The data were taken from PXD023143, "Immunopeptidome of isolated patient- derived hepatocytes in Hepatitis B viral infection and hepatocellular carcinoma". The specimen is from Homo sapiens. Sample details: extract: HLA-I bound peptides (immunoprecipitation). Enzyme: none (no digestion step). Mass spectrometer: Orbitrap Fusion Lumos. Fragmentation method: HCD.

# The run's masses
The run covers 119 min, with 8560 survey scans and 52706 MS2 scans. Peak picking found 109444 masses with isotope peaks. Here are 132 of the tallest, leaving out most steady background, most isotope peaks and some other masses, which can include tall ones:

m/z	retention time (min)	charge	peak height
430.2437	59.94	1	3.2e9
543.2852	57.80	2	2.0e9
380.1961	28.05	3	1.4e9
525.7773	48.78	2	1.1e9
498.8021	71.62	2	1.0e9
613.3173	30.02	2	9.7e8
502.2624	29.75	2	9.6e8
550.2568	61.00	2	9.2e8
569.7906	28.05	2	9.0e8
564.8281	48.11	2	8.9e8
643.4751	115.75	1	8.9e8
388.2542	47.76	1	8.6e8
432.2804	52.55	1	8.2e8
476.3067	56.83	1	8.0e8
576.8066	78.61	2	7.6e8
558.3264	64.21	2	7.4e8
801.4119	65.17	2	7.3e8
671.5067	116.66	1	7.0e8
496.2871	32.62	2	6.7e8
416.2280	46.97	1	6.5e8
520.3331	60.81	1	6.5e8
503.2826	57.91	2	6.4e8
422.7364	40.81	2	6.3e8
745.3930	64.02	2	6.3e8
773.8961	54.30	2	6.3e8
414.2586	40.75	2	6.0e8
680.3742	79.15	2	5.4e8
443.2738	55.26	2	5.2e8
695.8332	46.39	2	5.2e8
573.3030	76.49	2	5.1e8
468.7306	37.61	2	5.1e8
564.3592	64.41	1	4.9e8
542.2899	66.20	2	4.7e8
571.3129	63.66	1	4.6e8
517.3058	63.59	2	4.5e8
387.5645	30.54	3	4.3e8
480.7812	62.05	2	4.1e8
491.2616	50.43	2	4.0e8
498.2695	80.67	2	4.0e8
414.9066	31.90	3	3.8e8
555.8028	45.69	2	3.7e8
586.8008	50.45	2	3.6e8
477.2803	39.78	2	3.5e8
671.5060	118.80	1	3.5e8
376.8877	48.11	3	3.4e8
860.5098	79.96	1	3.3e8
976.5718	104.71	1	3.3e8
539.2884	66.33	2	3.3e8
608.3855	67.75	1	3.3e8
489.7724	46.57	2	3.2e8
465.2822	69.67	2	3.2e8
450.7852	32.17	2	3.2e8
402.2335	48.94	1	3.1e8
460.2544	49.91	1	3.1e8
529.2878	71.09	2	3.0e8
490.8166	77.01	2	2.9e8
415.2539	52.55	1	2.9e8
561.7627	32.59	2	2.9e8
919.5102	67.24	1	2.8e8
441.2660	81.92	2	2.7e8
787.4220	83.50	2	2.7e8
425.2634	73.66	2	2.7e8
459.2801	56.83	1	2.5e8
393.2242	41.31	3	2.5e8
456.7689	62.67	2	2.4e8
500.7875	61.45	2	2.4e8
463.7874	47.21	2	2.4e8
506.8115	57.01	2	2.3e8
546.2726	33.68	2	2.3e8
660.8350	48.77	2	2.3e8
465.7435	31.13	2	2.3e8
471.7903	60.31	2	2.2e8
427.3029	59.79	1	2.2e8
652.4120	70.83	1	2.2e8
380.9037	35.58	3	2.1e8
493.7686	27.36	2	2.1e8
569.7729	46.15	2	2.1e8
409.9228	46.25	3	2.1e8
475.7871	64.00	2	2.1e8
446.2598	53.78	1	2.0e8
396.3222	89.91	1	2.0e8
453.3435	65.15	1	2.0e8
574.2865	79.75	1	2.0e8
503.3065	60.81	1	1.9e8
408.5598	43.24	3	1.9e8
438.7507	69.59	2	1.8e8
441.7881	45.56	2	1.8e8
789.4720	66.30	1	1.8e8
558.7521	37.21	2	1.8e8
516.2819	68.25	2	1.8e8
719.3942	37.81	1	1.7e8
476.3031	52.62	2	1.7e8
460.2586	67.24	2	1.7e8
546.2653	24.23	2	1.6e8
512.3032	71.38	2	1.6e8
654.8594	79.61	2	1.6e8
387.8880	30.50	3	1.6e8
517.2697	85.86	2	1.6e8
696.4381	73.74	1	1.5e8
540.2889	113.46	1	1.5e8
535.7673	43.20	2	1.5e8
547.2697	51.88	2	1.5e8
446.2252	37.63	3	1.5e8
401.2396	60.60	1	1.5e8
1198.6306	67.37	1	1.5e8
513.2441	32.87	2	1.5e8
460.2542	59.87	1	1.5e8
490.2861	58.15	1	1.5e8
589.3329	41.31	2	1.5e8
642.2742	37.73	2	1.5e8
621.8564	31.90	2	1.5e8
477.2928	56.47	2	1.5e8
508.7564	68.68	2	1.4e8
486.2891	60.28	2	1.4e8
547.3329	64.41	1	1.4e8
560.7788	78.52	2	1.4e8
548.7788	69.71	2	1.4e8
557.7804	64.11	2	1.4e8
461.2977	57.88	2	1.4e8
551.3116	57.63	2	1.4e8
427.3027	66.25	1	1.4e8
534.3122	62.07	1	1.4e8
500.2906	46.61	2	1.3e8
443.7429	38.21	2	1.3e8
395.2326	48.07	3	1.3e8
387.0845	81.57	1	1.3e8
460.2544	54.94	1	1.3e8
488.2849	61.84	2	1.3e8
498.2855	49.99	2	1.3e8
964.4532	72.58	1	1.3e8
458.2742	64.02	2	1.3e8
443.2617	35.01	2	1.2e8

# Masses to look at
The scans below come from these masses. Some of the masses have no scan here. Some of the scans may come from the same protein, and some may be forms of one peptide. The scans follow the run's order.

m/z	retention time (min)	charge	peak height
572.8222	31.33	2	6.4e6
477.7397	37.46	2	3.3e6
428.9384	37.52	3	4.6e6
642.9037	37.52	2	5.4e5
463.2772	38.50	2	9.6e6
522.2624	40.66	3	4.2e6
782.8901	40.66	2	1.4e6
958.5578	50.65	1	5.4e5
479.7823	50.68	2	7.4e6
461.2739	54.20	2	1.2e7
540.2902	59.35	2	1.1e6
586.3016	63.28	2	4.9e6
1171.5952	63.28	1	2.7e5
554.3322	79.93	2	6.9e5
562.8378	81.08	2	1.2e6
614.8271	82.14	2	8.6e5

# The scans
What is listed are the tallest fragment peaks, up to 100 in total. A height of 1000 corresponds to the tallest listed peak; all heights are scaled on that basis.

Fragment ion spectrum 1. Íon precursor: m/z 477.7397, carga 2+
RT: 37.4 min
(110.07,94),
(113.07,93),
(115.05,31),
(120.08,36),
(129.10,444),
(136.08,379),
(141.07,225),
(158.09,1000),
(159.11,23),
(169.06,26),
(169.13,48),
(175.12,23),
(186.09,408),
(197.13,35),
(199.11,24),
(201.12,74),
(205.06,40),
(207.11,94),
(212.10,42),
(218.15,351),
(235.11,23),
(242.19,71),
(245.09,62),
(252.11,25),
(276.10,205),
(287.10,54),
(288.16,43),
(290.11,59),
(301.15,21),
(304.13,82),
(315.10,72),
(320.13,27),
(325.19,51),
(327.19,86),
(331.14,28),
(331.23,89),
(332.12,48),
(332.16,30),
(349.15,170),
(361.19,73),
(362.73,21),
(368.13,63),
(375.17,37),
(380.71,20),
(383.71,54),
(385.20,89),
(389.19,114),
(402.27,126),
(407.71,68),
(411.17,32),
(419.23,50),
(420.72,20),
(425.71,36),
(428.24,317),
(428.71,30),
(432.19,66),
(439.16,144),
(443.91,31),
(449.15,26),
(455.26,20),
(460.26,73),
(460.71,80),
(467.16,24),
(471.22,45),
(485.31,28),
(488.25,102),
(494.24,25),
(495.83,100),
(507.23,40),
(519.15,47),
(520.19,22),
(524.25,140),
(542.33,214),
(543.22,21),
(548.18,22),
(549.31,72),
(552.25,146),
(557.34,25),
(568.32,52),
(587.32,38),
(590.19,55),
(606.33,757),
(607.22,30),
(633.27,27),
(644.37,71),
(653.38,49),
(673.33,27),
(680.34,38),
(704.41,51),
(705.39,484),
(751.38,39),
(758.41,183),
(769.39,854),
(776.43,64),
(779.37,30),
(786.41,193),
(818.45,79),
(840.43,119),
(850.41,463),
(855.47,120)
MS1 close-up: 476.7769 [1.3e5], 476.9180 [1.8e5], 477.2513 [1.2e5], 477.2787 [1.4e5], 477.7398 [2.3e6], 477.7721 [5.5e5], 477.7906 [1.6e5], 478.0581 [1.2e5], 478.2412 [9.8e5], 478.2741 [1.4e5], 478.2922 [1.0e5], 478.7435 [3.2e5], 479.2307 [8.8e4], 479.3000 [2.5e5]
Ion assignments:
y2 +KA: 218.15
y3 +L: 331.23
y4 +A: 402.27
y5 +M(ox): 549.31
y6 +G: 606.33
y7 +Y: 769.39
y7 2+: 385.20
y8 +A: 840.43
y8 2+: 420.72
b2 +NA: 186.09
b3 +Y: 349.15
y2-NH3: 201.12
y5-CH4SO: 485.31
y6-CH4SO: 542.33
y7-CH4SO: 705.39
y8-CH4SO: 776.43
b2-NH3: 169.06
b3-H2O: 331.14
b3-NH3: 332.12
b6-NH3: 607.22
b7-CH4SO: 673.33
a2: 158.09
int(GM(ox)): 205.06
int(AY-CO): 207.11
int(AY): 235.11
int(LK): 242.19
int(GM(ox)A): 276.10
int(M(ox)AL): 332.16
int(YGM(ox)): 368.13
int(GM(ox)AL): 389.19
int(AYGM(ox)): 439.16
int(M(ox)ALK): 460.26
Y immonium: 136.08
Match: NAYGM(ox)ALKA
ID confidence: firm, 99%
Looks chimeric with: VPNSRIPTA (2+, m/z 477.77): b2 197.13, y3 288.16, y5 557.34, y6 644.37, y8 855.47

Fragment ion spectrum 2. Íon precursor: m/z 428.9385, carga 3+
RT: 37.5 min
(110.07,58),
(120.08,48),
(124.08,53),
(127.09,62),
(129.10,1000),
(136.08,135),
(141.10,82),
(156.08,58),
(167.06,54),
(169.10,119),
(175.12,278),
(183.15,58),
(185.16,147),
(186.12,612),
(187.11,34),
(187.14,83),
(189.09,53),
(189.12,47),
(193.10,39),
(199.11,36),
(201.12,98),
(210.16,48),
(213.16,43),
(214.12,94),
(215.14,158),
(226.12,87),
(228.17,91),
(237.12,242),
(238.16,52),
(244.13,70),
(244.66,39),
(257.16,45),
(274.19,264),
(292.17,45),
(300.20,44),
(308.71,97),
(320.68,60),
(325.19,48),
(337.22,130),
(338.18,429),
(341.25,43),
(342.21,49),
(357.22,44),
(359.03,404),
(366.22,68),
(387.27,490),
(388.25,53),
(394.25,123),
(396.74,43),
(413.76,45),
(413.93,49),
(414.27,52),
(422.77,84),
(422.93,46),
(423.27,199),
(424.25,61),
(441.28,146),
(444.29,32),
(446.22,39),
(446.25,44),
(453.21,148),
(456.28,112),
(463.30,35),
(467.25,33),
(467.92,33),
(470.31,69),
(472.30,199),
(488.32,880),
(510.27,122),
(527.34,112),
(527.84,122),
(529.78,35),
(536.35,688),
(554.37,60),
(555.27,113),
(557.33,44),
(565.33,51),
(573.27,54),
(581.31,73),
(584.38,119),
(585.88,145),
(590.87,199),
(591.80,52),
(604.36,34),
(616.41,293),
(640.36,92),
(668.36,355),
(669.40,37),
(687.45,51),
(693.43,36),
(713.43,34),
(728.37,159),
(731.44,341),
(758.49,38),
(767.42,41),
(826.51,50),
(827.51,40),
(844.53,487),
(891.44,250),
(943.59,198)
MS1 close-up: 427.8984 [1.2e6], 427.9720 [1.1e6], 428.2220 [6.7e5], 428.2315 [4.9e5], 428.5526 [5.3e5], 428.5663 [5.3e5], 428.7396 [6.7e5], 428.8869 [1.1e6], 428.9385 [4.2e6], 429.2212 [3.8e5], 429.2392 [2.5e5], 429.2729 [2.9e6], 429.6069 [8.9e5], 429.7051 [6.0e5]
Ion assignments:
y1 +R: 175.12
y2 +V: 274.19
y3 +L: 387.27
y4 +T: 488.32
y4 2+: 244.66
y5 +K: 616.41
y5 2+: 308.71
y6 +D: 731.44
y6 2+: 366.22
y7 +I: 844.53
y7 2+: 422.77
y8 +V: 943.59
y8 2+: 472.30
y9 2+ +K: 536.35
y10 2+ +V: 585.88
b2 +NV: 214.12
b3 +K: 342.21
b4 +V: 441.28
b5 +I: 554.37
y2-NH3: 257.16
y4-H2O: 470.31
y5-NH3 2+: 300.20
y6-H2O: 713.43
y6-H2O 2+: 357.22
y7-H2O: 826.51
y7-NH3: 827.51
y7-H2O 2+: 413.76
y8-H2O 2+: 463.30
y9-H2O 2+: 527.34
y9-NH3 2+: 527.84
b3-NH3: 325.19
b4-NH3: 424.25
a2: 186.12
parent-H2O 3+: 422.93
parent-NH3 3+: 423.27
int(VI-CO): 185.16
int(TL-CO): 187.14
int(VI): 213.16
int(TL): 215.14
int(VK): 228.17
int(DK): 244.13
int(KVI): 341.25
int(KVID): 456.28
Match: NVKVIDKTLVR
ID confidence: firm, 99%

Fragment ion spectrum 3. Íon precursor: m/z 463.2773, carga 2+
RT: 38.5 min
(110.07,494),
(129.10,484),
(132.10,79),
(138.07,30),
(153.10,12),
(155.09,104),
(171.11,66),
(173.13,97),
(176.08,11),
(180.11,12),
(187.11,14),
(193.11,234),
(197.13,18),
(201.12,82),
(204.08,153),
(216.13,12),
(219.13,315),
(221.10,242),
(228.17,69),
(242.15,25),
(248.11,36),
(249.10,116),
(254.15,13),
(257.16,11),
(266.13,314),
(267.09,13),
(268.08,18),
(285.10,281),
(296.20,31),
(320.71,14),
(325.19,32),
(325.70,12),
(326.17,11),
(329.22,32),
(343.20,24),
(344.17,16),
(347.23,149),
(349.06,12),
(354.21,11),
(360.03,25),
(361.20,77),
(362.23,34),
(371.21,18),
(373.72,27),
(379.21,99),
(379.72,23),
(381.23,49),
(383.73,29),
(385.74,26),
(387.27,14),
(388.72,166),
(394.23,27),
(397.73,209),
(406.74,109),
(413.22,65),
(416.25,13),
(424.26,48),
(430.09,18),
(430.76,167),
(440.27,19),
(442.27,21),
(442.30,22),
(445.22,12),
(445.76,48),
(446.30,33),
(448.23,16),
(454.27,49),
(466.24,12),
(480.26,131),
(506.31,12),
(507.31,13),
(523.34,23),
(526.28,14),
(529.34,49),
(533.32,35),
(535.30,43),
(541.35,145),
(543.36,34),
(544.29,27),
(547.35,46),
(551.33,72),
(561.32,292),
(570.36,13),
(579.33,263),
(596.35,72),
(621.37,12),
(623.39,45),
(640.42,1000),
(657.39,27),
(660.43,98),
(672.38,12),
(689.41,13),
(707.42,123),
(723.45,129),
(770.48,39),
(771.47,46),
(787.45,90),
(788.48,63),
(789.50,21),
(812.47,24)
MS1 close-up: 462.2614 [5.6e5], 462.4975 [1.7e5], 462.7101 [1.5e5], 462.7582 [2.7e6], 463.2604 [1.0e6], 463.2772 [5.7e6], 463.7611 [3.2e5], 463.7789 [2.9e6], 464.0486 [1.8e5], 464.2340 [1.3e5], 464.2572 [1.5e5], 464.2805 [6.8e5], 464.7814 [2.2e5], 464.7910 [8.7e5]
Ion assignments:
y1 +L: 132.10
y2 +S: 219.13
y3 +K: 347.23
y4 +V: 446.30
y5 +T: 547.35
y6 +L: 660.43
b2 +HQ: 266.13
b3 +L: 379.21
b4 +T: 480.26
b5 +V: 579.33
b6 +K: 707.42
b6 2+: 354.21
b7 2+ +S: 397.73
y2-H2O: 201.12
y3-H2O: 329.22
y5-H2O: 529.34
y7-H2O: 770.48
y7-NH3: 771.47
y7-H2O 2+: 385.74
b2-H2O: 248.11
b2-NH3: 249.10
b3-H2O: 361.20
b5-H2O: 561.32
b6-H2O: 689.41
b7-H2O 2+: 388.72
a5: 551.33
parent-H2O 2+: 454.27
int(KS): 216.13
int(VK): 228.17
int(QL): 242.15
int(QLT-H2O): 325.19
int(QLT): 343.20
int(TVKS): 416.25
int(QLTV): 442.27
int(LTVK): 442.30
H immonium: 110.07
Match: HQLTVKSL
ID confidence: firm, 99%

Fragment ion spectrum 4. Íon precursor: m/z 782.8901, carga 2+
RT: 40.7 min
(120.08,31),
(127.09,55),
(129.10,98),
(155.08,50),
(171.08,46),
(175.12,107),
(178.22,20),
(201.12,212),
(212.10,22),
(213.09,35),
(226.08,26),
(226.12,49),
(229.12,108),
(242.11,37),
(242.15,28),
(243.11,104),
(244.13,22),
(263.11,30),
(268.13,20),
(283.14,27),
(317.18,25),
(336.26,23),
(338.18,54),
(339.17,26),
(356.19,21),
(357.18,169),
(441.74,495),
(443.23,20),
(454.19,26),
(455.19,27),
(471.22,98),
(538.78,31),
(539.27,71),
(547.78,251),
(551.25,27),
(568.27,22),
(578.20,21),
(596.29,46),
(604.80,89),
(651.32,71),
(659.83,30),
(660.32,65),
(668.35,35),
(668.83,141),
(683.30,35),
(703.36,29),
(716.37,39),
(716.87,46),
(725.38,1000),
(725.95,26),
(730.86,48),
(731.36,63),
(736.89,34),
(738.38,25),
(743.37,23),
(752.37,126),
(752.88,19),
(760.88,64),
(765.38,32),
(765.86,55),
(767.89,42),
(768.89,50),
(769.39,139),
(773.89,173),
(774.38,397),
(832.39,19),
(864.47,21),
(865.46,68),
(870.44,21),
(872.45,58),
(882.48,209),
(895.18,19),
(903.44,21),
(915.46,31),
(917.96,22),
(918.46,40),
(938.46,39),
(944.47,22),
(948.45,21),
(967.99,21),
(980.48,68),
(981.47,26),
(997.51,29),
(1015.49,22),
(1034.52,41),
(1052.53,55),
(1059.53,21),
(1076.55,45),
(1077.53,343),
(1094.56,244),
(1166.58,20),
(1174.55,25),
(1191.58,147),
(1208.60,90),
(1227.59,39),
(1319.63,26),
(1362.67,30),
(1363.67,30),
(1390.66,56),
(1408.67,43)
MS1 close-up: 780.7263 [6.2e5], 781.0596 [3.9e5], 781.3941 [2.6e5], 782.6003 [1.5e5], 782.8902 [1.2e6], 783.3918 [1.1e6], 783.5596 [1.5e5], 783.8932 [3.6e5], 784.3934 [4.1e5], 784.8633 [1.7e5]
Ion assignments:
y1 +R: 175.12
y2 +Y: 338.18
y5 +SSR: 668.35
y6 +T: 769.39
y7 +I: 882.48
y7 2+: 441.74
y8 +D: 997.51
y9 +P: 1094.56
y9 2+: 547.78
y10 +N: 1208.60
y10 2+: 604.80
y11 2+ +Q: 668.83
y12 2+ +I: 725.38
b2 +DI: 229.12
b3 +Q: 357.18
b4 +N: 471.22
b5 +P: 568.27
b6 +D: 683.30
b11: 1227.59
b12 +Y: 1390.66
y5-NH3: 651.32
y6-NH3: 752.37
y7-H2O: 864.47
y7-NH3: 865.46
y8-NH3: 980.48
y9-H2O: 1076.55
y9-NH3: 1077.53
y9-H2O 2+: 538.78
y9-NH3 2+: 539.27
y10-NH3: 1191.58
y10-NH3 2+: 596.29
y11-NH3: 1319.63
y11-H2O 2+: 659.83
y11-NH3 2+: 660.32
y12-H2O 2+: 716.37
y12-NH3 2+: 716.87
b3-H2O: 339.17
b4-NH3: 454.19
b5-NH3: 551.25
a2: 201.12
a4: 443.23
a12: 1362.67
parent-H2O 2+: 773.89
parent-NH3 2+: 774.38
int(NP): 212.10
int(PD): 213.09
int(IQ): 242.15
int(QN): 243.11
int(IQN): 356.19
int(QNPD): 455.19
a12 isotope: 1363.67
Match: DIQNPDITSSRYR
ID confidence: firm, 99%

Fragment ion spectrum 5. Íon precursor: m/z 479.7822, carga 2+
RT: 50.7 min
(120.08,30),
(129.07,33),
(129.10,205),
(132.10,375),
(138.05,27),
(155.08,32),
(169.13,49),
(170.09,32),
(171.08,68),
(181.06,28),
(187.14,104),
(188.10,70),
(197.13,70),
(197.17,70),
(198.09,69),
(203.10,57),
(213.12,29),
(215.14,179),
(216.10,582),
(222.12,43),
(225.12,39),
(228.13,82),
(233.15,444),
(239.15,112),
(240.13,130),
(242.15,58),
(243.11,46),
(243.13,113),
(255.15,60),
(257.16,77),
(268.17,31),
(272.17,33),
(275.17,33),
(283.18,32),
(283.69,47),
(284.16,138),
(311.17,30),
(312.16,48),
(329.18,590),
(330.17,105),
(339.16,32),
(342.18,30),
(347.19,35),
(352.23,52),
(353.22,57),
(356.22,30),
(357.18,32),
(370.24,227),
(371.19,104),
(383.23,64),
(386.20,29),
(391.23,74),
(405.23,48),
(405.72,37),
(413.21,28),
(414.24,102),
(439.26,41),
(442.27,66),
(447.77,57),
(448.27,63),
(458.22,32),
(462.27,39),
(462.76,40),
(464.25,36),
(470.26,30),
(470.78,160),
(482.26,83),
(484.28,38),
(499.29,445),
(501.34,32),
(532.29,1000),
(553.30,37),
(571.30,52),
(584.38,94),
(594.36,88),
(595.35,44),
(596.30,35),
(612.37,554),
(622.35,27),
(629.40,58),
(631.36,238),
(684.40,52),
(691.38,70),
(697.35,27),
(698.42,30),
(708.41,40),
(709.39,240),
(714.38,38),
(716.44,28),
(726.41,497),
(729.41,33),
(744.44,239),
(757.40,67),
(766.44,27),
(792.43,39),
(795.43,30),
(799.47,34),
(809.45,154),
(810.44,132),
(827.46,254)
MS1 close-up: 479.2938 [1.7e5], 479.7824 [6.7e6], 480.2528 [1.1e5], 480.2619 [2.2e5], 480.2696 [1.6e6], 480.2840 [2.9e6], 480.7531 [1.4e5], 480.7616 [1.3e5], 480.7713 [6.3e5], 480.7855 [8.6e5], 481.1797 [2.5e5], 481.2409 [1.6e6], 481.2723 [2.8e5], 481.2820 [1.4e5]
Ion assignments:
y1 +I: 132.10
y2 +T: 233.15
y3 +N: 347.19
b2 +KQ: 257.16
b3 +I: 370.24
b4 +E: 499.29
b5 +I: 612.37
b6 +N: 726.41
b7 +T: 827.46
b7 2+: 414.24
y2-H2O: 215.14
y3-H2O: 329.18
y3-NH3: 330.17
y4-H2O: 442.27
y5-H2O: 571.30
y6-H2O: 684.40
b2-H2O: 239.15
b2-NH3: 240.13
b3-H2O: 352.23
b3-NH3: 353.22
b4-NH3: 482.26
b5-H2O: 594.36
b5-NH3: 595.35
b6-H2O: 708.41
b6-NH3: 709.39
b7-H2O: 809.45
b7-NH3: 810.44
b7-H2O 2+: 405.23
b7-NH3 2+: 405.72
a5: 584.38
a6: 698.42
a7: 799.47
parent-H2O 2+: 470.78
int(NT-CO): 188.10
int(NT-H2O): 198.09
int(NT): 216.10
int(IE-H2O): 225.12
int(IN): 228.13
int(QI): 242.15
int(IE): 243.13
int(EIN-H2O): 339.16
int(IEI): 356.22
int(EIN): 357.18
int(QIE): 371.19
int(EINT): 458.22
int(IEIN): 470.26
int(QIEI): 484.28
Match: KQIEINTI
ID confidence: firm, 99%

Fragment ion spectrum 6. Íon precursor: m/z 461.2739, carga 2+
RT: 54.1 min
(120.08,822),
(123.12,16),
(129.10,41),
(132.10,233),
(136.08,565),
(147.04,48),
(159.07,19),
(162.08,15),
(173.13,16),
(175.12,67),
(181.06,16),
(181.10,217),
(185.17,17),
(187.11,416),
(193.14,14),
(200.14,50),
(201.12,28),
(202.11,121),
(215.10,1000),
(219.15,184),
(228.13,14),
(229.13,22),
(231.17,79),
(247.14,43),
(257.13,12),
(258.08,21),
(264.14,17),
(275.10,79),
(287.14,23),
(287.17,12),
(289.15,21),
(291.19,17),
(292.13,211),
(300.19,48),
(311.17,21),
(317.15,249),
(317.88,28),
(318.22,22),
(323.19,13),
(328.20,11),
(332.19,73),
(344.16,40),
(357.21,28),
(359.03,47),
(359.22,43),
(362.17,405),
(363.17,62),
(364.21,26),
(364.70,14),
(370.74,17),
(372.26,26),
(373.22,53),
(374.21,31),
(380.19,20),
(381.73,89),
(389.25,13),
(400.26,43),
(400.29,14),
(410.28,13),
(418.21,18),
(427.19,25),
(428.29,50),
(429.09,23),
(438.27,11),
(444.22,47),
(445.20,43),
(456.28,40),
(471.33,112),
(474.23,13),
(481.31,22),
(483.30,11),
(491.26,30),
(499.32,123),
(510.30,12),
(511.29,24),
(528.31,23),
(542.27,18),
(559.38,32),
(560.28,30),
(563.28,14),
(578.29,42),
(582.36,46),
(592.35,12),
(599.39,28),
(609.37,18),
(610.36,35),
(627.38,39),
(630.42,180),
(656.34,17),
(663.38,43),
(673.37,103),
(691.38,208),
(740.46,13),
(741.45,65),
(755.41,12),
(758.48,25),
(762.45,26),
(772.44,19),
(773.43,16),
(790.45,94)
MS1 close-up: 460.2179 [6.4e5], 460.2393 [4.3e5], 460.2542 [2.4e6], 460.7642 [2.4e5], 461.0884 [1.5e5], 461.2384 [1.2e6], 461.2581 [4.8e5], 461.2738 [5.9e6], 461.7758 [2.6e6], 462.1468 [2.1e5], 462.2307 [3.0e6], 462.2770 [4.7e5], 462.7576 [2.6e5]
Ion assignments:
y1 +I: 132.10
y2 +V: 231.17
y5 +KSL: 559.38
y6 +A: 630.42
y7 +Q: 758.48
b2 +YQ: 292.13
b3 +A: 363.17
b4 +K: 491.26
b5 +S: 578.29
b6 +L: 691.38
b7 +V: 790.45
y7-H2O: 740.46
y7-NH3: 741.45
y7-H2O 2+: 370.74
b2-NH3: 275.10
b4-NH3: 474.23
b5-H2O: 560.28
b6-H2O: 673.37
b7-H2O: 772.44
b7-NH3: 773.43
a2: 264.14
a6: 663.38
a7: 762.45
int(AKS): 287.17
int(SLV): 300.19
int(QAK): 328.20
int(AKSL): 400.26
int(KSLV): 428.29
Y immonium: 136.08
Match: YQAKSLVI
ID confidence: firm, 99%

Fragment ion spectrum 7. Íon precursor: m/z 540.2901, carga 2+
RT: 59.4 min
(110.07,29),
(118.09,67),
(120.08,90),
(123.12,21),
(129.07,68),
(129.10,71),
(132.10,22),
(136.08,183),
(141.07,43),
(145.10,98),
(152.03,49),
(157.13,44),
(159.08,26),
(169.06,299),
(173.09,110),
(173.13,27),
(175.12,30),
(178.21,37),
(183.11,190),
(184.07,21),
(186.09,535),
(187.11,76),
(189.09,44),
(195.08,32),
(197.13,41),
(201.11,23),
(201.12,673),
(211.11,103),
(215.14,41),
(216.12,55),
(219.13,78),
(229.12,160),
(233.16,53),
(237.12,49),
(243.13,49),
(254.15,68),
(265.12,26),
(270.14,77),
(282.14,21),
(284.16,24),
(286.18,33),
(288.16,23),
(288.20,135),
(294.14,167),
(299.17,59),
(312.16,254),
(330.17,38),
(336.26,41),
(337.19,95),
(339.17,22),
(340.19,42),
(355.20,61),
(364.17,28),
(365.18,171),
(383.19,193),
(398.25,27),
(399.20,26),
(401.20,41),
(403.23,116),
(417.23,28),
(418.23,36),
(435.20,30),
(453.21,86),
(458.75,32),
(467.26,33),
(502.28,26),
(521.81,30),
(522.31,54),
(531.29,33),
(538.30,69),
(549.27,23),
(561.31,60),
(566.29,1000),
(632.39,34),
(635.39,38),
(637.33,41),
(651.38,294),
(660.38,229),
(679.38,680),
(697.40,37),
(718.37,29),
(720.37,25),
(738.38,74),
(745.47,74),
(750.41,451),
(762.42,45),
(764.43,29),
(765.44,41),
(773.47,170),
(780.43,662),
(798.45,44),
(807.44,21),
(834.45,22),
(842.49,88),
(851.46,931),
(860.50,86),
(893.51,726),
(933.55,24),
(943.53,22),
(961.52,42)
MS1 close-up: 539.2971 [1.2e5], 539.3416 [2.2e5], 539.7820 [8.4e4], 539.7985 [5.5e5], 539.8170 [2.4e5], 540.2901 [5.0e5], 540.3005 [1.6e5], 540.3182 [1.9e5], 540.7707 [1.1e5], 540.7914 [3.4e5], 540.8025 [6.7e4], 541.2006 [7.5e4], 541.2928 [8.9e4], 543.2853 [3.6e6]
Ion assignments:
y1 +I: 132.10
y2 +R: 288.20
y3 +D: 403.23
y4 +Y: 566.29
y5 +I: 679.38
y5 2+: 340.19
y6 +A: 750.41
y7 +T: 851.46
b2 +EV: 229.12
b3 +T: 330.17
b4 +A: 401.20
y4-NH3: 549.27
y7-H2O 2+: 417.23
b2-H2O: 211.11
b3-H2O: 312.16
b4-H2O: 383.19
a2: 201.12
parent-H2O 2+: 531.29
int(TA-CO): 145.10
int(TA): 173.09
int(TAI): 286.18
int(YDR): 435.20
Y immonium: 136.08
Match: EVTAIYDRI
ID confidence: firm, 99%
Looks chimeric with: GQIELRTYV (2+, m/z 539.80): y1 118.09, b2 186.09, b3 299.17, y4 538.30, y5 651.38, b6 697.40, y6 780.43, b7 798.45, y7 893.51

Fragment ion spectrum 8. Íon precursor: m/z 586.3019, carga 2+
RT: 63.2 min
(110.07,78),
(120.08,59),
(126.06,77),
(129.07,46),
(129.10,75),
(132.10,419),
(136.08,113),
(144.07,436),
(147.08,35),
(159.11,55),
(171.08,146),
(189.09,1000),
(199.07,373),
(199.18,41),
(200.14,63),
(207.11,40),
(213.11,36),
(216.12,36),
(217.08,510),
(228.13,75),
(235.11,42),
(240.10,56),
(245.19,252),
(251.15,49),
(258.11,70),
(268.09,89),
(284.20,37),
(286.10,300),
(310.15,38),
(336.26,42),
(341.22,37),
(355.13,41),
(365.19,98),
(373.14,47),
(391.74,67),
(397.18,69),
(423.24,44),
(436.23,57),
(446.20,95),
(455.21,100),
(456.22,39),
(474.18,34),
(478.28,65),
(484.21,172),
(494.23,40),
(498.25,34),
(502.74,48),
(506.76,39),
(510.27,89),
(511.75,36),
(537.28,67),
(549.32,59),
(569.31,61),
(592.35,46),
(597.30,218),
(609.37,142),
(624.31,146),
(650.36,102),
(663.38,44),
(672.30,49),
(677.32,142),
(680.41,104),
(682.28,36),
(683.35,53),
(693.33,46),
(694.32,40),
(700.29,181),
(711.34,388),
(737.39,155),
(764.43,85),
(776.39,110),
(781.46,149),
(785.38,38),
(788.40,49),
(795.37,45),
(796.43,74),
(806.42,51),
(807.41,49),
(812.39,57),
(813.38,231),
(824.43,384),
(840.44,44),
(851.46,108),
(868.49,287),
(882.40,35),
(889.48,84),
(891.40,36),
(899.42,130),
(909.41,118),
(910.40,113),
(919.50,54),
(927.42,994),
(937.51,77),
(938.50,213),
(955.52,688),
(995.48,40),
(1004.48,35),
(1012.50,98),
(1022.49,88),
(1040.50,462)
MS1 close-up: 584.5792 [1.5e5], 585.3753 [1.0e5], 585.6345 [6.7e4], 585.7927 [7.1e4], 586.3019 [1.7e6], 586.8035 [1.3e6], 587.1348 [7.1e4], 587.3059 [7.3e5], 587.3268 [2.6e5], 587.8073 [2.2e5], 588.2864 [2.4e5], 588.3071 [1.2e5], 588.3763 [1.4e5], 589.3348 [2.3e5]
Ion assignments:
y1 +I: 132.10
y2 +L: 245.19
y5 +HLN: 609.37
y6 +A: 680.41
y7 +T: 781.46
y8 +S: 868.49
y9 +S: 955.52
b2 +DT: 217.08
b7: 700.29
b8 +L: 813.38
b9 +N: 927.42
b10 +L: 1040.50
y3-H2O: 341.22
y5-NH3: 592.35
y6-NH3: 663.38
y7-NH3: 764.43
y8-NH3: 851.46
y9-H2O: 937.51
y9-NH3: 938.50
b2-H2O: 199.07
b3-H2O: 286.10
b4-H2O: 373.14
b5-H2O: 474.18
b7-H2O: 682.28
b8-H2O: 795.37
b9-H2O: 909.41
b9-H2O 2+: 455.21
b10-H2O: 1022.49
b10-H2O 2+: 511.75
a2: 189.09
a7: 672.30
a8: 785.38
a9: 899.42
a10: 1012.50
int(LN-CO): 200.14
int(LN): 228.13
int(HL): 251.15
int(TAH): 310.15
int(HLN): 365.19
int(STAH): 397.18
int(TAHL): 423.24
int(AHLN): 436.23
int(HLNL): 478.28
H immonium: 110.07
Match: DTSSTAHLNLI
ID confidence: firm, 99%

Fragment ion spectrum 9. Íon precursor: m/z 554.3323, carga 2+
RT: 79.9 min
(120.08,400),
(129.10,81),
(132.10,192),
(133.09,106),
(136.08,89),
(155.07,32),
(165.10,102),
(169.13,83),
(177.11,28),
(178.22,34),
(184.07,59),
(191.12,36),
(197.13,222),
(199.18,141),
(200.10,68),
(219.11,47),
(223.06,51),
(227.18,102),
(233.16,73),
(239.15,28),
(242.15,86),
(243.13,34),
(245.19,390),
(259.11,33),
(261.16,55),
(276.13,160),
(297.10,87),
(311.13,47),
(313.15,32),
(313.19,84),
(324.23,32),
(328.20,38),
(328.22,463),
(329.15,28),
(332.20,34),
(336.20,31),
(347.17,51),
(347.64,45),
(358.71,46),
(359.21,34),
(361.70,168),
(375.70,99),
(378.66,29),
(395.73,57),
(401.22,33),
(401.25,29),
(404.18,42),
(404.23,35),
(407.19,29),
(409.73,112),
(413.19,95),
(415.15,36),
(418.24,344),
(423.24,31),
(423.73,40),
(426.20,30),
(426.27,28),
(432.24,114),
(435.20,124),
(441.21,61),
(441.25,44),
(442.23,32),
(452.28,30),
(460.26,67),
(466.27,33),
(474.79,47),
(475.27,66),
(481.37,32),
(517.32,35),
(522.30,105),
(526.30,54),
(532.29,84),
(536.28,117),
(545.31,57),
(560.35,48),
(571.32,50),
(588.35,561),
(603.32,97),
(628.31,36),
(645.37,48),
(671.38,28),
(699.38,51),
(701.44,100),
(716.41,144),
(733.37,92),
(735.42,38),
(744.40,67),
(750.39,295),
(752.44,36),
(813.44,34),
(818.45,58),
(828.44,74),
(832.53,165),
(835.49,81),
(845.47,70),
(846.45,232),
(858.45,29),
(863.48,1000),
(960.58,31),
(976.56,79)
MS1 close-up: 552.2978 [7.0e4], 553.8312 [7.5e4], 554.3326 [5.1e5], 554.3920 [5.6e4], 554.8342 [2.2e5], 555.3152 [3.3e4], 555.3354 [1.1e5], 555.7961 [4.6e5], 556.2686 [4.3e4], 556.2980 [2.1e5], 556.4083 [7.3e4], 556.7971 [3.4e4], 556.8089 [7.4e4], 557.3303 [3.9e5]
Ion assignments:
y1 +L: 132.10
y2 +I: 245.19
y7: 832.53
y8 +Q: 960.58
b2 +FQ: 276.13
b3 +K: 404.23
b4 +Q: 532.29
b5 +A: 603.32
b6 +F: 750.39
b6 2+: 375.70
b7 +L: 863.48
b7 2+: 432.24
b8 +I: 976.56
y2-H2O: 227.18
b2-NH3: 259.11
b6-NH3: 733.37
b7-H2O: 845.47
b7-NH3: 846.45
b7-H2O 2+: 423.24
b7-NH3 2+: 423.73
a7: 835.49
int(AFL): 332.20
int(QAF): 347.17
int(QAFL): 460.26
int(KQAF): 475.27
F immonium: 120.08
Match: FQKQAFLIL
ID confidence: firm, 99%

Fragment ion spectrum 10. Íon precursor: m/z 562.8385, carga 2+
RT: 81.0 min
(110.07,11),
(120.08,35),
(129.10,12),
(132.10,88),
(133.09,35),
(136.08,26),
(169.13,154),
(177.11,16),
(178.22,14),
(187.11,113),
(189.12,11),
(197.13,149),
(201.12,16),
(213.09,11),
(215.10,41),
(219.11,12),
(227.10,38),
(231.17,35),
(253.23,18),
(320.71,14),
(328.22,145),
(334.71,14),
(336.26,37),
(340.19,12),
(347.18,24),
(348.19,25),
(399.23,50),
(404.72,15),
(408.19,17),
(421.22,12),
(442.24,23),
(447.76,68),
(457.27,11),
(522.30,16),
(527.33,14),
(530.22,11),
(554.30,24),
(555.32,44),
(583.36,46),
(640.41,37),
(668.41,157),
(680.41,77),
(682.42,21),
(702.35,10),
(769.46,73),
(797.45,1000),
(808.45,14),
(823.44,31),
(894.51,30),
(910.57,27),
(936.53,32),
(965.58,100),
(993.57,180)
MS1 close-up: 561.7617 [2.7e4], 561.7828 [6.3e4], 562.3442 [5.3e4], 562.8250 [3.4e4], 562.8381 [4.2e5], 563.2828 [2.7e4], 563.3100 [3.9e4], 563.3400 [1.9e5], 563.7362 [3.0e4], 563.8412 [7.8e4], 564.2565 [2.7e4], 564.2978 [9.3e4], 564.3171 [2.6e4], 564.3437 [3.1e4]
Ion assignments:
y1 +L: 132.10
y2 +V: 231.17
y3 +P: 328.22
y4 +E: 457.27
y8: 910.57
b2 +DV: 215.10
b4 +AR: 442.24
b5 +I: 555.32
b6 +L: 668.41
b6 2+: 334.71
b7 +E: 797.45
b7 2+: 399.23
b8 +P: 894.51
b8 2+: 447.76
b9 +V: 993.57
a2: 187.11
a5: 527.33
a6: 640.41
a7: 769.46
a9: 965.58
int(PV-CO): 169.13
int(PV): 197.13
int(EP): 227.10
int(LEP): 340.19
Match: DVARILEPVL
ID confidence: firm, 99%

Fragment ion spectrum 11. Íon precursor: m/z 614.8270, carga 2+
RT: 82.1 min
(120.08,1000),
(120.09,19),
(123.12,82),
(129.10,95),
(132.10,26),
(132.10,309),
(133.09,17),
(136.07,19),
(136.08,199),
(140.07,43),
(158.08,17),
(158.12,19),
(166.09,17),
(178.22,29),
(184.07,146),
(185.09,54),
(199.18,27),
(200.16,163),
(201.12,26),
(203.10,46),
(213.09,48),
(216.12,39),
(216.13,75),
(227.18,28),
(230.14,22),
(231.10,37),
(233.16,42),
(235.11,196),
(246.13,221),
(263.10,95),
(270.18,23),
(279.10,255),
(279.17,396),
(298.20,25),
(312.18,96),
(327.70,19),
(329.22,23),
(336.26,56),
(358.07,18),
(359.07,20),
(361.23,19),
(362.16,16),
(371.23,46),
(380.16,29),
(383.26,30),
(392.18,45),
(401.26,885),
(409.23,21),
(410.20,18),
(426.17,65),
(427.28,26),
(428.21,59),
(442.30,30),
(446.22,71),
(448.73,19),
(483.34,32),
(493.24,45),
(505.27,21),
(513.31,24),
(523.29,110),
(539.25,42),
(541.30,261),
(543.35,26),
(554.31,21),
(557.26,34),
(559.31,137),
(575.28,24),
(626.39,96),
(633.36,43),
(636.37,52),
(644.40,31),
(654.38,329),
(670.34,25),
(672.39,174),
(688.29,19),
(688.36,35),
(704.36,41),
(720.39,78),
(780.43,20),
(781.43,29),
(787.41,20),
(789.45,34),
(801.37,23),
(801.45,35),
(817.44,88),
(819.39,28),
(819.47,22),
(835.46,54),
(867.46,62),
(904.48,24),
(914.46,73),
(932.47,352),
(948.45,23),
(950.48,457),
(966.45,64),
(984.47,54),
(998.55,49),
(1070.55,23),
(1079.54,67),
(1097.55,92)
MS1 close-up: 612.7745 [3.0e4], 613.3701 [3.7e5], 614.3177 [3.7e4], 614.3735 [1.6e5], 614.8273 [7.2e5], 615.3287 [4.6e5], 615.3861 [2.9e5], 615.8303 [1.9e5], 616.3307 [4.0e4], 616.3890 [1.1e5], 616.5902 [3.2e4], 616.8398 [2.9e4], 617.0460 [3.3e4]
Ion assignments:
y1 +I: 132.10
y2 +F: 279.17
y4 +YD: 557.26
y5 +I: 670.34
y8 +SKL: 998.55
b2 +ET: 231.10
b4 +SK: 446.22
b5 +L: 559.31
b6 +I: 672.39
b7 +Y: 835.46
b8 +D: 950.48
b9 +F: 1097.55
y4-H2O: 539.25
b2-H2O: 213.09
b4-H2O: 428.21
b5-H2O: 541.30
b6-H2O: 654.38
b6-H2O 2+: 327.70
b7-H2O: 817.44
b7-H2O 2+: 409.23
b8-H2O: 932.47
b9-H2O: 1079.54
a2: 203.10
a6: 644.40
int(LI-CO): 199.18
int(SK): 216.13
int(LI): 227.18
int(DF-CO): 235.11
int(DF): 263.10
int(YD): 279.10
int(SKL): 329.22
int(IYD): 392.18
int(YDF): 426.17
int(SKLI): 442.30
int(LIYD): 505.27
F immonium: 120.08
Y immonium: 136.08
Match: ETSKLIYDFI
ID confidence: firm, 99%

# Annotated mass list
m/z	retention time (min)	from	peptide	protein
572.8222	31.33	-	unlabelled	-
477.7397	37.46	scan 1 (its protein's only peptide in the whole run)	NAYGM(ox)ALKA	CPNE8 (rests on one peptide)
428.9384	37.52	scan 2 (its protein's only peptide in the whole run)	NVKVIDKTLVR	HAO1 (rests on one peptide)
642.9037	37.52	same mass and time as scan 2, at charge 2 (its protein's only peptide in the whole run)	NVKVIDKTLVR	HAO1 (rests on one peptide)
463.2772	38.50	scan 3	HQLTVKSL	DOP1B
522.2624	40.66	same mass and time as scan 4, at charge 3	DIQNPDITSSRYR	WAS
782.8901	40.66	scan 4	DIQNPDITSSRYR	WAS
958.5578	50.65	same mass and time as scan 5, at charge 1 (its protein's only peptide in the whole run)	KQIEINTI	GSS (rests on one peptide)
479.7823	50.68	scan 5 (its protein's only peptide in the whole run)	KQIEINTI	GSS (rests on one peptide)
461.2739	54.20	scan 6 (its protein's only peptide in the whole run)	YQAKSLVI	PIPOX (rests on one peptide)
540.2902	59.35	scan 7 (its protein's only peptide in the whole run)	EVTAIYDRI	PRPF39 (rests on one peptide)
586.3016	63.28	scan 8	DTSSTAHLNLI	DOP1B
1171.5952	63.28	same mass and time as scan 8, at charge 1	DTSSTAHLNLI	DOP1B
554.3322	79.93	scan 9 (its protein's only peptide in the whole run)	FQKQAFLIL	SLC22A1 (rests on one peptide)
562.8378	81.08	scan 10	DVARILEPVL	DOP1B
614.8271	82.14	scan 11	ETSKLIYDFI	WAS

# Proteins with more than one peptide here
- Scans 3, 8 and 10: 3 peptides of Protein DOP1B (DOP1B, Q9Y3R5). These scans cover residues 224-231, 991-1000 and 1268-1278 of its 2298 residues.
- Scans 4 and 11: 2 peptides of Actin nucleation-promoting factor WAS (WAS, P42768). These scans cover residues 201-213 and 285-294 of its 502 residues.